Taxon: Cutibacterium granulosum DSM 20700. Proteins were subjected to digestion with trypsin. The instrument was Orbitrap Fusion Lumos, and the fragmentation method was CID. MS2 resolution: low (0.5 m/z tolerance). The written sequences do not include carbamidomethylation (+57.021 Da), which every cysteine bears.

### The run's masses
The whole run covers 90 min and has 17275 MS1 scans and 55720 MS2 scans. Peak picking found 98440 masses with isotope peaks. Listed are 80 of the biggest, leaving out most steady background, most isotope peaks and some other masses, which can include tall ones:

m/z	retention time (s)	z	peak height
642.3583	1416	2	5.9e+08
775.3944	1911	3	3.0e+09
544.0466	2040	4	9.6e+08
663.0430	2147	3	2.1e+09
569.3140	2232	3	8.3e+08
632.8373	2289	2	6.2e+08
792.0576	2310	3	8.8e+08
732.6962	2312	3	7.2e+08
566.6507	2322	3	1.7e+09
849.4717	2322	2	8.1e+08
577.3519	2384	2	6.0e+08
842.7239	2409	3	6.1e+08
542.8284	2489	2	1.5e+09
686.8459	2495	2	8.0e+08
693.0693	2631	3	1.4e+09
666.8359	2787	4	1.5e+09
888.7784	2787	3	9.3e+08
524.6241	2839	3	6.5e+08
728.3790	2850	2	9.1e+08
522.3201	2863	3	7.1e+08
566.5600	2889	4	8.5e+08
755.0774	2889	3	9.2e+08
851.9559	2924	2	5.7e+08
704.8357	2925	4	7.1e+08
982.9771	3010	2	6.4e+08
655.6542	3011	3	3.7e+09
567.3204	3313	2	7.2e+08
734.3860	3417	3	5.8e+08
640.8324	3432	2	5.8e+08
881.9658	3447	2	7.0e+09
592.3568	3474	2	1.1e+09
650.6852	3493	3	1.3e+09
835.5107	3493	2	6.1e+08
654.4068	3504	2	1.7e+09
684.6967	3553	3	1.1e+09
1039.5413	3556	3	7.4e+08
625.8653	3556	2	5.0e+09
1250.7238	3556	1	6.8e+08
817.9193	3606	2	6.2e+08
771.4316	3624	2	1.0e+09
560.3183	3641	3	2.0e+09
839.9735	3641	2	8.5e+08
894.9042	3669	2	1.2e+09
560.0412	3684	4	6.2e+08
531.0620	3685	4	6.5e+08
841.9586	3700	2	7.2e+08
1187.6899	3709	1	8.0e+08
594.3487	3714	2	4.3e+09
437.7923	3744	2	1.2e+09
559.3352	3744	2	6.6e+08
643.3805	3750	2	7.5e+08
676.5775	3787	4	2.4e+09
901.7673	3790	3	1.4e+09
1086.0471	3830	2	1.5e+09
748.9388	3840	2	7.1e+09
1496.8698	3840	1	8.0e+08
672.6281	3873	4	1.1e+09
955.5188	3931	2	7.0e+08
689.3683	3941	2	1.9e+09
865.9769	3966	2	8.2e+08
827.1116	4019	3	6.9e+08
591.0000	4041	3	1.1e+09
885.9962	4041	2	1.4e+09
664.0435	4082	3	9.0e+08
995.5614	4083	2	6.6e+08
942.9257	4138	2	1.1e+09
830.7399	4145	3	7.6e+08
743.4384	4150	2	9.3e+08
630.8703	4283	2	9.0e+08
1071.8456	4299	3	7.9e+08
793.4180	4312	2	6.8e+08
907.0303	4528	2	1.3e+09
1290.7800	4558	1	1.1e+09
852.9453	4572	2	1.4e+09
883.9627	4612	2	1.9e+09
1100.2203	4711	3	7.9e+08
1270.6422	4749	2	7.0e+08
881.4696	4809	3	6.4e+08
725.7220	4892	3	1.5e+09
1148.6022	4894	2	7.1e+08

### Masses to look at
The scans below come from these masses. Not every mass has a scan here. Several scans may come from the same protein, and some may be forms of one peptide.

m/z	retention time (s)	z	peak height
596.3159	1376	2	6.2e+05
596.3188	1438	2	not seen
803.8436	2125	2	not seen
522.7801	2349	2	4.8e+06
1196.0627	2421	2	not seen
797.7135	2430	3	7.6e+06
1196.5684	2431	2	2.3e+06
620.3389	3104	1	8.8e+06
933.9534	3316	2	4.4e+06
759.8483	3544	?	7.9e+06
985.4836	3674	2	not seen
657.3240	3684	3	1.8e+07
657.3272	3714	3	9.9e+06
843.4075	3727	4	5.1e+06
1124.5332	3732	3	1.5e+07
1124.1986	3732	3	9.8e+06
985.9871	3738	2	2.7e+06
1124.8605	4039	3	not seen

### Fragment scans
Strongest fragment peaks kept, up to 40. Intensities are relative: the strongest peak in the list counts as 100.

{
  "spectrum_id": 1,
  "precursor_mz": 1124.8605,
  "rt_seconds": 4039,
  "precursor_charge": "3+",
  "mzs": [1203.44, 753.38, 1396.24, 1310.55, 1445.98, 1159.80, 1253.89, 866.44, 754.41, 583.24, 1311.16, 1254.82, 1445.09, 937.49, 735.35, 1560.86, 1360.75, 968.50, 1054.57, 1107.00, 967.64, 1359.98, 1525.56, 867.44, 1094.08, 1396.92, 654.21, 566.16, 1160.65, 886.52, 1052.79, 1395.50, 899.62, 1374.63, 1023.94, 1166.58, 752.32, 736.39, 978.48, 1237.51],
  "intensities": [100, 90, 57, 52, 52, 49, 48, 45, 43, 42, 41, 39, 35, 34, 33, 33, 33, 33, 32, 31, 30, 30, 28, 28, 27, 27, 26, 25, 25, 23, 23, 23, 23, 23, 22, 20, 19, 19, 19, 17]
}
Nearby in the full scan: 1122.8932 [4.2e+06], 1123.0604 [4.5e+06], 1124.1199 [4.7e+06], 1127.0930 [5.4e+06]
First choice: N(+0.98)HACVAVLTSPAQYEDLQHALDEGGFTAAER as its M+1 isotope, probability 0.45; else N(+0.98)HACVAVLTSPAQYEDLQ(+0.98)HALDEGGFTAAER, probability 0.25; else N(+0.98)HACVAVLTSPAQ(+0.98)YEDLQHALDEGGFTAAER, probability 0.15
Peak assignments, assuming the first:
y9	937.49
y21++	1159.80
y22++	1203.44
y23++	1253.89
y24++	1310.55
y25++	1359.98
y26++	1395.50
y27++	1445.09
b5	583.24
b6	654.21
b7	753.38
b8	866.44
b9	967.64
b10	1054.57
b24++	1311.16
b5-NH3	566.16
b7 13C	754.41
b8 13C	867.44

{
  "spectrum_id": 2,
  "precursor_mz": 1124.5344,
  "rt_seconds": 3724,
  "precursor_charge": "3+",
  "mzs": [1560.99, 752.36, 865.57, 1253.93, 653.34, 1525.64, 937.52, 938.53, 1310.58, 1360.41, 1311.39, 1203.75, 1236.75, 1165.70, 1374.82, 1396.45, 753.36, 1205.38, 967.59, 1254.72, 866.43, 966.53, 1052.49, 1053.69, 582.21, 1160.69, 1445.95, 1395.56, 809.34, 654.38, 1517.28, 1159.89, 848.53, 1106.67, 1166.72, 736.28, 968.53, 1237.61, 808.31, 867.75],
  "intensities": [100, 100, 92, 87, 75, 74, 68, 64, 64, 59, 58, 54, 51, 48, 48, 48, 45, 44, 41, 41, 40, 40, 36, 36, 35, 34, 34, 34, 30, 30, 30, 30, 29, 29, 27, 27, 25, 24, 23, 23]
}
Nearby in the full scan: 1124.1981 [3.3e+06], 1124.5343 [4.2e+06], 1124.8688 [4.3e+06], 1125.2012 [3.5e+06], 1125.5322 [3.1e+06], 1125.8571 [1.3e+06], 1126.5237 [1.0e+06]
First choice: NHACVAVLTSPAQYEDLQ(+0.98)HALDEGGFTAAER, probability 0.35; else NHACVAVLTSPAQ(+0.98)YEDLQHALDEGGFTAAER, probability 0.30
These differ only in where the modification sits.
Peak assignments, assuming the first:
y9	937.52
y10	1052.49
y11	1165.70
y12	1236.75
y22++	1203.75
y23++	1253.93
y24++	1310.58
y25++	1360.41
y26++	1395.56
y28++	1525.64
y29++	1560.99
b5	582.21
b6	653.34
b7	752.36
b8	865.57
b9	966.53
b8-NH3	848.53
y8 or y15++	808.31
b6 13C	654.38
b7 13C	753.36
b8 13C	866.43
y11 13C	1166.72
y12 13C	1237.61

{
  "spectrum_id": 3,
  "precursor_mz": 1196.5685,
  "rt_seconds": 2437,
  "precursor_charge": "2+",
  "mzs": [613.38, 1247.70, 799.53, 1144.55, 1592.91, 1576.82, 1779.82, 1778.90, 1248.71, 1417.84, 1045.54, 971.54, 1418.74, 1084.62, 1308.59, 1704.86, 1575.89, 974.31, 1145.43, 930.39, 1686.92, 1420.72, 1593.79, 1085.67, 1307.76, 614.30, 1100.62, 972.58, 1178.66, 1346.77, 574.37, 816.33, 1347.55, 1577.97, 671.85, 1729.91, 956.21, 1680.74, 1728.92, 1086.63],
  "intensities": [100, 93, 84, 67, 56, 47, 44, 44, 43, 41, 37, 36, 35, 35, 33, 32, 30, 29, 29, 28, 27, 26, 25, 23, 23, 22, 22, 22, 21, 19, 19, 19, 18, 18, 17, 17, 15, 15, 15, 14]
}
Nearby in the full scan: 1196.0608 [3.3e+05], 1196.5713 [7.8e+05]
First choice: YGENSHQSAAVYLGDGEPGLAGAK as its M+1 isotope, probability 0.90
Peak assignments:
y7	613.38
y9	799.53
y11	971.54
y12	1084.62
y13	1247.70
y14	1346.77
y15	1417.84
y17	1575.89
b7	816.33
b9	974.31
b10	1045.54
b11	1144.55
b12	1307.76
b13	1420.72
b15	1592.91
b17	1778.90
y18-NH3	1686.92
y7 13C	614.30
y11 13C	972.58
y12 13C	1085.67
b11 13C	1145.43
y13 13C	1248.71
y15 13C	1418.74
b15 13C	1593.79
b17 13C	1779.82

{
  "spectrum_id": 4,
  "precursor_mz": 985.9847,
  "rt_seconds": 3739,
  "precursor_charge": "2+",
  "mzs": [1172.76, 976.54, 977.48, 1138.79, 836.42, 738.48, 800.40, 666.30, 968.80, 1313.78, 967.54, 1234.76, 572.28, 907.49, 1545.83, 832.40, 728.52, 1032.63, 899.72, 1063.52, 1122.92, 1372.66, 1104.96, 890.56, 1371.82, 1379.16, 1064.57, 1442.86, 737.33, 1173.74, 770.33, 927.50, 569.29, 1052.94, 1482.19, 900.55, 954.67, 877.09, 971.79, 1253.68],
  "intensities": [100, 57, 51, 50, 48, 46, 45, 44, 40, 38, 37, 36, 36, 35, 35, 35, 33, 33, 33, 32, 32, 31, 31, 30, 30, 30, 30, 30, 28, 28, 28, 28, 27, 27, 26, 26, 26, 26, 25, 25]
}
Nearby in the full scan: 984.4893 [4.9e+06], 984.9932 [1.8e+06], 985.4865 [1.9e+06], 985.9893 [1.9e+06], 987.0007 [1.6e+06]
First choice: AFAHTASYDVAVASWFAR as its M+1 isotope, probability 0.90
Peak assignments:
y5	666.30
y6	737.33
y7	836.42
y8	907.49
y12	1371.82
y13	1442.86
b10	1063.52
precursor-H2O++	976.54
y12 13C	1372.66

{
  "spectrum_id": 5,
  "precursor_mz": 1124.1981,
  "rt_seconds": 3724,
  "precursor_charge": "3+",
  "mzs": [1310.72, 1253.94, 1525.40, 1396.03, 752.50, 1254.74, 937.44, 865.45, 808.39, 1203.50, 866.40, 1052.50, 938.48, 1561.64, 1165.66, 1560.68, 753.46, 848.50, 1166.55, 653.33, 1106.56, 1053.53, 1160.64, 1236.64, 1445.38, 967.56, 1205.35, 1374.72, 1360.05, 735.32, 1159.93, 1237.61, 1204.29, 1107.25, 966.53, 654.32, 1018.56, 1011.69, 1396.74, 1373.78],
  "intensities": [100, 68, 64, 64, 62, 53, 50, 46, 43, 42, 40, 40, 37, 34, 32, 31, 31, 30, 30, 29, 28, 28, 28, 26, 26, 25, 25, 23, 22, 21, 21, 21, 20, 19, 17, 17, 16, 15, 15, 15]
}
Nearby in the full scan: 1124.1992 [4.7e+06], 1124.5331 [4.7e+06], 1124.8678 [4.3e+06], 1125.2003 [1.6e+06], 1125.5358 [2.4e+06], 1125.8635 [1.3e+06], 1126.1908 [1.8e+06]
First choice: NHACVAVLTSPAQYEDLQHALDEGGFTAAER, probability 0.90
Peak assignments:
y8	808.39
y9	937.44
y10	1052.50
y11	1165.66
y12	1236.64
y13	1373.78
y18++	1011.69
y22++	1203.50
y23++	1253.94
y25++	1360.05
y29++	1560.68
b6	653.33
b7	752.50
b9	966.53
b7-NH3	735.32
b8 or y16++	865.45
y21++ or b21++	1159.93
b7 13C	753.46
y9 13C	938.48
y12 13C	1237.61

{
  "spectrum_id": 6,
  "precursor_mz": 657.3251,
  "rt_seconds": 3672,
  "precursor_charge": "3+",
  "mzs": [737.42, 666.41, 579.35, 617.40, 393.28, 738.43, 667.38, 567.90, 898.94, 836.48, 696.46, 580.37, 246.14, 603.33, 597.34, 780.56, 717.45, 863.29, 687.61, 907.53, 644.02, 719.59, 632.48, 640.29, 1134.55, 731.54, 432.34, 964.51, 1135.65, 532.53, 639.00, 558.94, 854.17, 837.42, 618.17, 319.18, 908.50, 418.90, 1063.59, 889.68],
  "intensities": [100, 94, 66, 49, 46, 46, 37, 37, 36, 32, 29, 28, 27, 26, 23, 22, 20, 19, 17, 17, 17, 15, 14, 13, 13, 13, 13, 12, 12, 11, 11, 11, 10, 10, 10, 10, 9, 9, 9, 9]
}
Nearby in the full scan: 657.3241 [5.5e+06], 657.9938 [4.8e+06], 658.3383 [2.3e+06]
First choice: AFAHTASYDVAVASWFAR, probability 0.90
Peak assignments:
y2	246.14
y3	393.28
y4	579.35
y5	666.41
y6	737.42
y7	836.48
y7++	418.90
y8	907.53
b9	964.51
b10	1063.59
b10++	532.53
b11	1134.55
b11++	567.90
b12++	617.40
b14++	696.46
b16++	863.29
b11-H2O++	558.94
b13-H2O++	644.02
b14-H2O++	687.61
b15-H2O++	780.56
b16-H2O++	854.17
b17-H2O++	889.68
y4 13C	580.37
y5 13C	667.38
y6 13C	738.43
y7 13C	837.42
y8 13C	908.50
b11 13C	1135.65

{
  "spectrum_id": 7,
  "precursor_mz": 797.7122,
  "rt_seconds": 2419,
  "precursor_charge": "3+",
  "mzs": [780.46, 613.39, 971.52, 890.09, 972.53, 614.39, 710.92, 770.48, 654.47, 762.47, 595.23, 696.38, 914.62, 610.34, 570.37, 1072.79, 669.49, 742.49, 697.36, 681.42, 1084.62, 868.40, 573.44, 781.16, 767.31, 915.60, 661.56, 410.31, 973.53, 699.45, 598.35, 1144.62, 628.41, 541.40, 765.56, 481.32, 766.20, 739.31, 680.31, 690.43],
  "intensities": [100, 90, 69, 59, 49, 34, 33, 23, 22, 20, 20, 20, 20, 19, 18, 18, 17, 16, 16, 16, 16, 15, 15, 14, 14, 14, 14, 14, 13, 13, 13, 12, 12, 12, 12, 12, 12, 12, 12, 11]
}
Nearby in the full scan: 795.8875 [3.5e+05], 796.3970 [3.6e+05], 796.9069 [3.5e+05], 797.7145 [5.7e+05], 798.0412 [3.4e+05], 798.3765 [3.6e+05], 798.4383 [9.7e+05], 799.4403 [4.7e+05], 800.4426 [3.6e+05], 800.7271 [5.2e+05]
First choice: YGENSHQSAAVYLGDGEPGLAGAK, probability 0.90
Peak assignments:
y7	613.39
y8	742.49
y10	914.62
y11	971.52
y12	1084.62
y21+++	681.42
b11	1144.62
b12++	654.47
b13++	710.92
b14++	739.31
b17++	890.09
y7 13C	614.39
y10 13C	915.60
y11 13C	972.53

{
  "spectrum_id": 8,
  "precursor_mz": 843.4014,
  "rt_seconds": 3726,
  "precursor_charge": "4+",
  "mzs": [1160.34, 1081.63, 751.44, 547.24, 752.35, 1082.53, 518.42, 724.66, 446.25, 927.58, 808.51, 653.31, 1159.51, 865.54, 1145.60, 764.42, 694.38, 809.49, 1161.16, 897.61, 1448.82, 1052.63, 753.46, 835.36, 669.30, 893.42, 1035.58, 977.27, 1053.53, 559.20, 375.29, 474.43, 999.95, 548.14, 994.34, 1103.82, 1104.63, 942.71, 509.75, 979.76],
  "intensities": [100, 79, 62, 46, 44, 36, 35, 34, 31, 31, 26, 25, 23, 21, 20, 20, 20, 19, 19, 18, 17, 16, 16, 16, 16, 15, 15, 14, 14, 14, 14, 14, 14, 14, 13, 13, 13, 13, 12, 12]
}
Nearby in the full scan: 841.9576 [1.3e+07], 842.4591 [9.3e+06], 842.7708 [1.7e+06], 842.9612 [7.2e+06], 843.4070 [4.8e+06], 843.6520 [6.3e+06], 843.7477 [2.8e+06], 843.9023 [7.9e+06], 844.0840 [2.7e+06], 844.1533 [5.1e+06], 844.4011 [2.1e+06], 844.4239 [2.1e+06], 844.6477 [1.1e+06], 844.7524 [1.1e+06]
The same neutral mass as scan 5, in a different charge state and at about the same time. Recurring here: that scan's b6, y8 and y10.
First choice: NHACVAVLTSPAQYEDLQHALDEGGFTAAER, probability 0.90
Peak assignments:
y3	375.29
y4	446.25
y5	547.24
y6	694.38
y7	751.44
y8	808.51
y10	1052.63
y21++	1159.51
b6	653.31
b18++	999.95
b20++	1103.82
b21++	1160.34
b25+++	893.42
y16++ or b8	865.54
b10-H2O or y10-NH3	1035.58
y5 13C	548.14

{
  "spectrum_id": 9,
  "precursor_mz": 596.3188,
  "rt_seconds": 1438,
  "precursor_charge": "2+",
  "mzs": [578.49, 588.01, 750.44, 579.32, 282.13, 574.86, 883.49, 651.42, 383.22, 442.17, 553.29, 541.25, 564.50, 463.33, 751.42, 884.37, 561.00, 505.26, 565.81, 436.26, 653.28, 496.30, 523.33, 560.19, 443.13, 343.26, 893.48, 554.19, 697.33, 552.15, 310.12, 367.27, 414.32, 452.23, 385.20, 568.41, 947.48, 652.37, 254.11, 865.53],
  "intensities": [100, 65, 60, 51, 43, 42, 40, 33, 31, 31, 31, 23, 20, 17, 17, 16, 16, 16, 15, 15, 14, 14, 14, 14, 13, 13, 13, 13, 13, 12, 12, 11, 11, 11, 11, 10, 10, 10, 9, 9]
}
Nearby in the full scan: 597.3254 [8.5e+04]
First choice: AGVDVVSTGSTAK, probability 0.90
Peak assignments:
y5	463.33
y6	564.50
y7	651.42
y8	750.44
y12++	561.00
b4	343.26
b5	442.17
b6	541.25
y10-NH3	947.48
a5	414.32
b6-H2O or y11-H2O++	523.33
y7 13C	652.37
y8 13C	751.42

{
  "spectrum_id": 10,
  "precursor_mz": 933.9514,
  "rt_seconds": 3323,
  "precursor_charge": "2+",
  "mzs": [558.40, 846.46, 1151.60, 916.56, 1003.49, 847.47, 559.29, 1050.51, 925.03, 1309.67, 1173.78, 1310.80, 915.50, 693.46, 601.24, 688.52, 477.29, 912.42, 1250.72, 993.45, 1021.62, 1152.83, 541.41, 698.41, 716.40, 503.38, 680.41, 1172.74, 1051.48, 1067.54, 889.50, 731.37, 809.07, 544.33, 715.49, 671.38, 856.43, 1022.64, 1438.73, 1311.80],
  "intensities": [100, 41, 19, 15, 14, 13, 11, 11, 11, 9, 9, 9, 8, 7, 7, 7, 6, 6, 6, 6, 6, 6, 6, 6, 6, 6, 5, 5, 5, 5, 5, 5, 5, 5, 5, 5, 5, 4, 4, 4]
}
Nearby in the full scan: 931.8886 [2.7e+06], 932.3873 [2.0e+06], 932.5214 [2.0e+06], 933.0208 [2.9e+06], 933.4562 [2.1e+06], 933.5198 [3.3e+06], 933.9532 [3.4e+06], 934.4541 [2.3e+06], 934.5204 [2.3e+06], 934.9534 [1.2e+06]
First choice: VTEVSTVTGFPECLDGR, probability 0.90
Peak assignments:
y7	846.46
y8	993.45
y9	1050.51
y10	1151.60
y11	1250.72
y13	1438.73
b7	716.40
b10	1021.62
y6-H2O	731.37
b7-H2O	698.41
b9-H2O	856.43
b10-H2O	1003.49
a7	688.52
precursor-H2O++	925.03
y7 13C	847.47
b10 13C	1022.64
y9 13C	1051.48

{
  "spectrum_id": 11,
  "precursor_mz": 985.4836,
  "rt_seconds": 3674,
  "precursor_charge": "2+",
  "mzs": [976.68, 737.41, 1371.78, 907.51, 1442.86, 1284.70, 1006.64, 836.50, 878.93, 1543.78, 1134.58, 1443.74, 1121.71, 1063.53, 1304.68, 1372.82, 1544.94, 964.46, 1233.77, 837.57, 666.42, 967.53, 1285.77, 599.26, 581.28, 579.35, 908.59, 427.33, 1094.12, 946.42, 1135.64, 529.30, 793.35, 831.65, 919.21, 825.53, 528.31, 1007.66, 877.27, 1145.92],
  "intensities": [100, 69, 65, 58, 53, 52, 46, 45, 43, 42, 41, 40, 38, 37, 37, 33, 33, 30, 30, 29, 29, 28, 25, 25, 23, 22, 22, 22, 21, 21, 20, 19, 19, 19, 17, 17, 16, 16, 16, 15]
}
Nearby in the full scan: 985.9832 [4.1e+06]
Same neutral mass as scan 6, at another charge and at about the same time. The peaks in common include that scan's b9, b10, b11, y4, y5, y6, y7 and y8.
First choice: AFAHTASYDVAVASWFAR, probability 0.99
Peak assignments:
y4	579.35
y5	666.42
y6	737.41
y7	836.50
y8	907.51
y9	1006.64
y10	1121.71
y11	1284.70
y12	1371.78
y13	1442.86
y14	1543.78
b4	427.33
b5	528.31
b6	599.26
b9	964.46
b10	1063.53
b11	1134.58
b12	1233.77
b13	1304.68
b6-H2O	581.28
b9-H2O	946.42
precursor-H2O++	976.68
y7 13C	837.57
y8 13C	908.59
y9 13C	1007.66
b11 13C	1135.64
y11 13C	1285.77
y12 13C	1372.82
y13 13C	1443.74
y14 13C	1544.94

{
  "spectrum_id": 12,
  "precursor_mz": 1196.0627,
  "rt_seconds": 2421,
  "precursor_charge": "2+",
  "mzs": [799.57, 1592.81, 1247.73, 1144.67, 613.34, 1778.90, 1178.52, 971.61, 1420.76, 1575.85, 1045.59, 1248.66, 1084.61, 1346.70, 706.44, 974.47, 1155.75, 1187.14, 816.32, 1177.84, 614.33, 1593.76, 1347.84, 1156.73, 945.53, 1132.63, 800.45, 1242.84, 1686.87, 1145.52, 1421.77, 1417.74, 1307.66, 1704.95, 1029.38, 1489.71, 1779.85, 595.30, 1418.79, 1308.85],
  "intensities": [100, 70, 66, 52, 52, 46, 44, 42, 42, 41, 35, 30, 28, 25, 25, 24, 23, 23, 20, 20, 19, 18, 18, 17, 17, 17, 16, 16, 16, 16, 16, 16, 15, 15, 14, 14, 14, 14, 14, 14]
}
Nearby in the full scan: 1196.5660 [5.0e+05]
The same neutral mass as scan 7, in a different charge state and at about the same time. Shared peaks include scan 7's b11, y7, y11 and y12.
First choice: YGENSHQSAAVYLGDGEPGLAGAK, probability 0.90
Peak assignments:
y7	613.34
y9	799.57
y11	971.61
y12	1084.61
y13	1247.73
y14	1346.70
y15	1417.74
y17	1575.85
b7	816.32
b9	974.47
b10	1045.59
b11	1144.67
b12	1307.66
b13	1420.76
b15	1592.81
b17	1778.90
y18-NH3	1686.87
precursor-H2O++	1187.14
y7 13C	614.33
y9 13C	800.45
b11 13C	1145.52
y13 13C	1248.66
b12 13C	1308.85
y14 13C	1347.84
y15 13C	1418.79
b13 13C	1421.77
b15 13C	1593.76
b17 13C	1779.85

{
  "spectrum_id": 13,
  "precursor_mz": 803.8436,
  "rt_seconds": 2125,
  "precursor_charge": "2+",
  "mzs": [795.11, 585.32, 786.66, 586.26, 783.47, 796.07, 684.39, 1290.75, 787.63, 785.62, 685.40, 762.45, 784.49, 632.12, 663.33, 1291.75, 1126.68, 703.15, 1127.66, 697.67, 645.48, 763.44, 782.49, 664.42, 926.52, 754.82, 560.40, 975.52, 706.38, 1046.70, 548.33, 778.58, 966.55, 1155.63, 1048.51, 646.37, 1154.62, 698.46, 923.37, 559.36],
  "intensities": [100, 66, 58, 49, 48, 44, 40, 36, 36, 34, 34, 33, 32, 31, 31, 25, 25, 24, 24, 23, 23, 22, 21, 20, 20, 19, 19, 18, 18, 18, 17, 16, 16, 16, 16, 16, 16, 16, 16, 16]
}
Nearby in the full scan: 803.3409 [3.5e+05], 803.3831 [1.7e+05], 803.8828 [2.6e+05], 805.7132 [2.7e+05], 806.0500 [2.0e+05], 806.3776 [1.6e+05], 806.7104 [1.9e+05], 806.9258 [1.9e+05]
First choice: AMSYN(+0.98)NYVDTNSAR, probability 0.30; else AMSYNN(+0.98)YVDTNSAR, probability 0.25; else AMSYNNYVDTN(+0.98)SAR, probability 0.05
These differ only in where the modification sits.
Peak assignments, assuming the first:
y5	548.33
y6	663.33
y7	762.45
y10	1154.62
y12++	703.15
b8-H2O	926.52
precursor-H2O++	795.11

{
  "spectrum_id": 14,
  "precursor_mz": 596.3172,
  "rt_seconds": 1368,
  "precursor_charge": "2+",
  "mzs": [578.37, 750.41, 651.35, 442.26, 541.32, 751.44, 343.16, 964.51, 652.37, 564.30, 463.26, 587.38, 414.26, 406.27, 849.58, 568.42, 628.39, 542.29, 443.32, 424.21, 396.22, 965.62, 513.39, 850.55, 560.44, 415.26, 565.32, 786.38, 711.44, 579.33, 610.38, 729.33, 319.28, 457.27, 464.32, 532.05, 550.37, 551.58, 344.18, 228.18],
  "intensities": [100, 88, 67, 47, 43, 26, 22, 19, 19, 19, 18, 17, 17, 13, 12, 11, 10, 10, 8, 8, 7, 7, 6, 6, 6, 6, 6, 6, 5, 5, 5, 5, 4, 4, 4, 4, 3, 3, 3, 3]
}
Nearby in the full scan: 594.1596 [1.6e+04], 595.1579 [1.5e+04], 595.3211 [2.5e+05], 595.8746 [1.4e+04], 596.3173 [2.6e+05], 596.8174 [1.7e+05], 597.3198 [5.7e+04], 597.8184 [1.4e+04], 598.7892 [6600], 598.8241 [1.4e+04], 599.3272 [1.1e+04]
The same precursor as scan 9. Recurring here: that scan's b4, b5, b6, y5, y6, y7 and y8.
First choice: AGVDVVSTGSTAK, probability 0.99
Peak assignments:
y3	319.28
y4	406.27
y5	463.26
y6	564.30
y7	651.35
y8	750.41
y9	849.58
y10	964.51
b3	228.18
b4	343.16
b5	442.26
b6	541.32
b7	628.39
b8	729.33
b9	786.38
b5-H2O	424.21
b7-H2O	610.38
b8-H2O	711.44
a5	414.26
a6	513.39
precursor-H2O++	587.38
b5 13C	443.32
y5 13C	464.32
b6 13C	542.29
y6 13C	565.32
y7 13C	652.37
y8 13C	751.44
y9 13C	850.55
y10 13C	965.62

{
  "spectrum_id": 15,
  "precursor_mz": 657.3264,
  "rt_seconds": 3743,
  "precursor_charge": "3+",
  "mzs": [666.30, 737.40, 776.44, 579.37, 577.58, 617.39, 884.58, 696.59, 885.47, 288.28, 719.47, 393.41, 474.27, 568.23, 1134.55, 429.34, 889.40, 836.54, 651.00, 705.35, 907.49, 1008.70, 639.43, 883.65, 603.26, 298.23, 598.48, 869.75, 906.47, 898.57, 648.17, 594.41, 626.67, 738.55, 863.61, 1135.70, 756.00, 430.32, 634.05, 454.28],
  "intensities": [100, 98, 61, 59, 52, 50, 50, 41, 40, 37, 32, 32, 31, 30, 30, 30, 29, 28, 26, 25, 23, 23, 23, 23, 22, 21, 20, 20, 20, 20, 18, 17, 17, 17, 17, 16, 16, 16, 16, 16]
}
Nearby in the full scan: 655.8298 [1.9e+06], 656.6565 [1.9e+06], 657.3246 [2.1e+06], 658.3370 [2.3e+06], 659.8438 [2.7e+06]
Same precursor as scan 6. Shared peaks include that scan's b12++, b14++, y3, y4, y5, y6, y7 and y8.
First choice: AFAHTASYDVAVASWFAR, probability 0.90
Peak assignments:
y3	393.41
y4	579.37
y5	666.30
y6	737.40
y7	836.54
y8	907.49
y8++	454.28
b11	1134.55
b11++	568.23
b12++	617.39
b14++	696.59
b17++	898.57
y11-H2O++ or y17+++	634.05
b17-H2O++ or y8-H2O	889.40
y6 13C	738.55
b11 13C	1135.70

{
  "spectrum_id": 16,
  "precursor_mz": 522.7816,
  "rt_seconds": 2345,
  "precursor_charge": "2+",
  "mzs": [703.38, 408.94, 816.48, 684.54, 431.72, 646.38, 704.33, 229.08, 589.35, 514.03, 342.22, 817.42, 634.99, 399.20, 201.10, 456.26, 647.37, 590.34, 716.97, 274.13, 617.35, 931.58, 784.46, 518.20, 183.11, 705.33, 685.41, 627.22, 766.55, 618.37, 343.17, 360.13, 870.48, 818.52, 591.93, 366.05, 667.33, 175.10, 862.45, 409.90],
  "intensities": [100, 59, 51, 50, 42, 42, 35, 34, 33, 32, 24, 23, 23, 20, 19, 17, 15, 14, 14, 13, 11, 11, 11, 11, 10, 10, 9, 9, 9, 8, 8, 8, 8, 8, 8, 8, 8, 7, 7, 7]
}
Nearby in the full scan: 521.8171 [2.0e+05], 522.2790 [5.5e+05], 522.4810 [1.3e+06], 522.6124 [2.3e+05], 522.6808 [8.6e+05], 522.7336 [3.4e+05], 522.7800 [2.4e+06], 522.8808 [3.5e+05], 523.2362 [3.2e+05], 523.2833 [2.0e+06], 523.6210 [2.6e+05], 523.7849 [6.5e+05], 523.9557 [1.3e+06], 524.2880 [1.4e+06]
First choice: IDIGGPSMVR, probability 0.99
Peak assignments:
y1	175.10
y2	274.13
y5	589.35
y6	646.38
y7	703.38
y8	816.48
y8++	408.94
y9	931.58
b2	229.08
b3	342.22
b4	399.20
b5	456.26
b9	870.48
a2	201.10
precursor-H2O++	514.03
y5 13C	590.34
y6 13C	647.37
y7 13C	704.33
y8 13C	817.42

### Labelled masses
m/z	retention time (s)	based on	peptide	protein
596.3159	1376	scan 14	AGVDVVSTGSTAK	purH
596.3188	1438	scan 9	AGVDVVSTGSTAK	purH
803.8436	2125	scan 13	AMSYN(+0.98)NYVDTNSAR (only a guess)	purH, if the peptide is right
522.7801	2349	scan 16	IDIGGPSMVR	purH
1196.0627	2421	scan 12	YGENSHQSAAVYLGDGEPGLAGAK	purH
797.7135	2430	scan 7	YGENSHQSAAVYLGDGEPGLAGAK	purH
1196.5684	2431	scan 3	YGENSHQSAAVYLGDGEPGLAGAK as its M+1 isotope	purH
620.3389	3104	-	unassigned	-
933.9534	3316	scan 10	VTEVSTVTGFPECLDGR	purH
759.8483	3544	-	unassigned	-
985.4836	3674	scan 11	AFAHTASYDVAVASWFAR	purH
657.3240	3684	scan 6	AFAHTASYDVAVASWFAR	purH
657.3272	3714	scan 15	AFAHTASYDVAVASWFAR	purH
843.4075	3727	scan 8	NHACVAVLTSPAQYEDLQHALDEGGFTAAER	purH
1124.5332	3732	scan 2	NHACVAVLTSPAQYEDLQ(+0.98)HALDEGGFTAAER (only a guess)	purH, if the peptide is right
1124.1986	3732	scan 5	NHACVAVLTSPAQYEDLQHALDEGGFTAAER	purH
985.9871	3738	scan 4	AFAHTASYDVAVASWFAR as its M+1 isotope	purH
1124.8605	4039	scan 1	N(+0.98)HACVAVLTSPAQYEDLQHALDEGGFTAAER as its M+1 isotope (modification uncertain)	purH

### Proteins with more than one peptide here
- Scans 1, 3, 4, 5, 6, 7, 8, 9, 10, 11, 12, 14, 15 and 16: 6 peptides of Bifunctional purine biosynthesis protein PurH (purH, U1F9S8). These scans cover residues 29-41, 50-66, 126-135, 140-170, 177-194 and 219-242 of its 515 residues. Scans 2 and 13 may belong here too.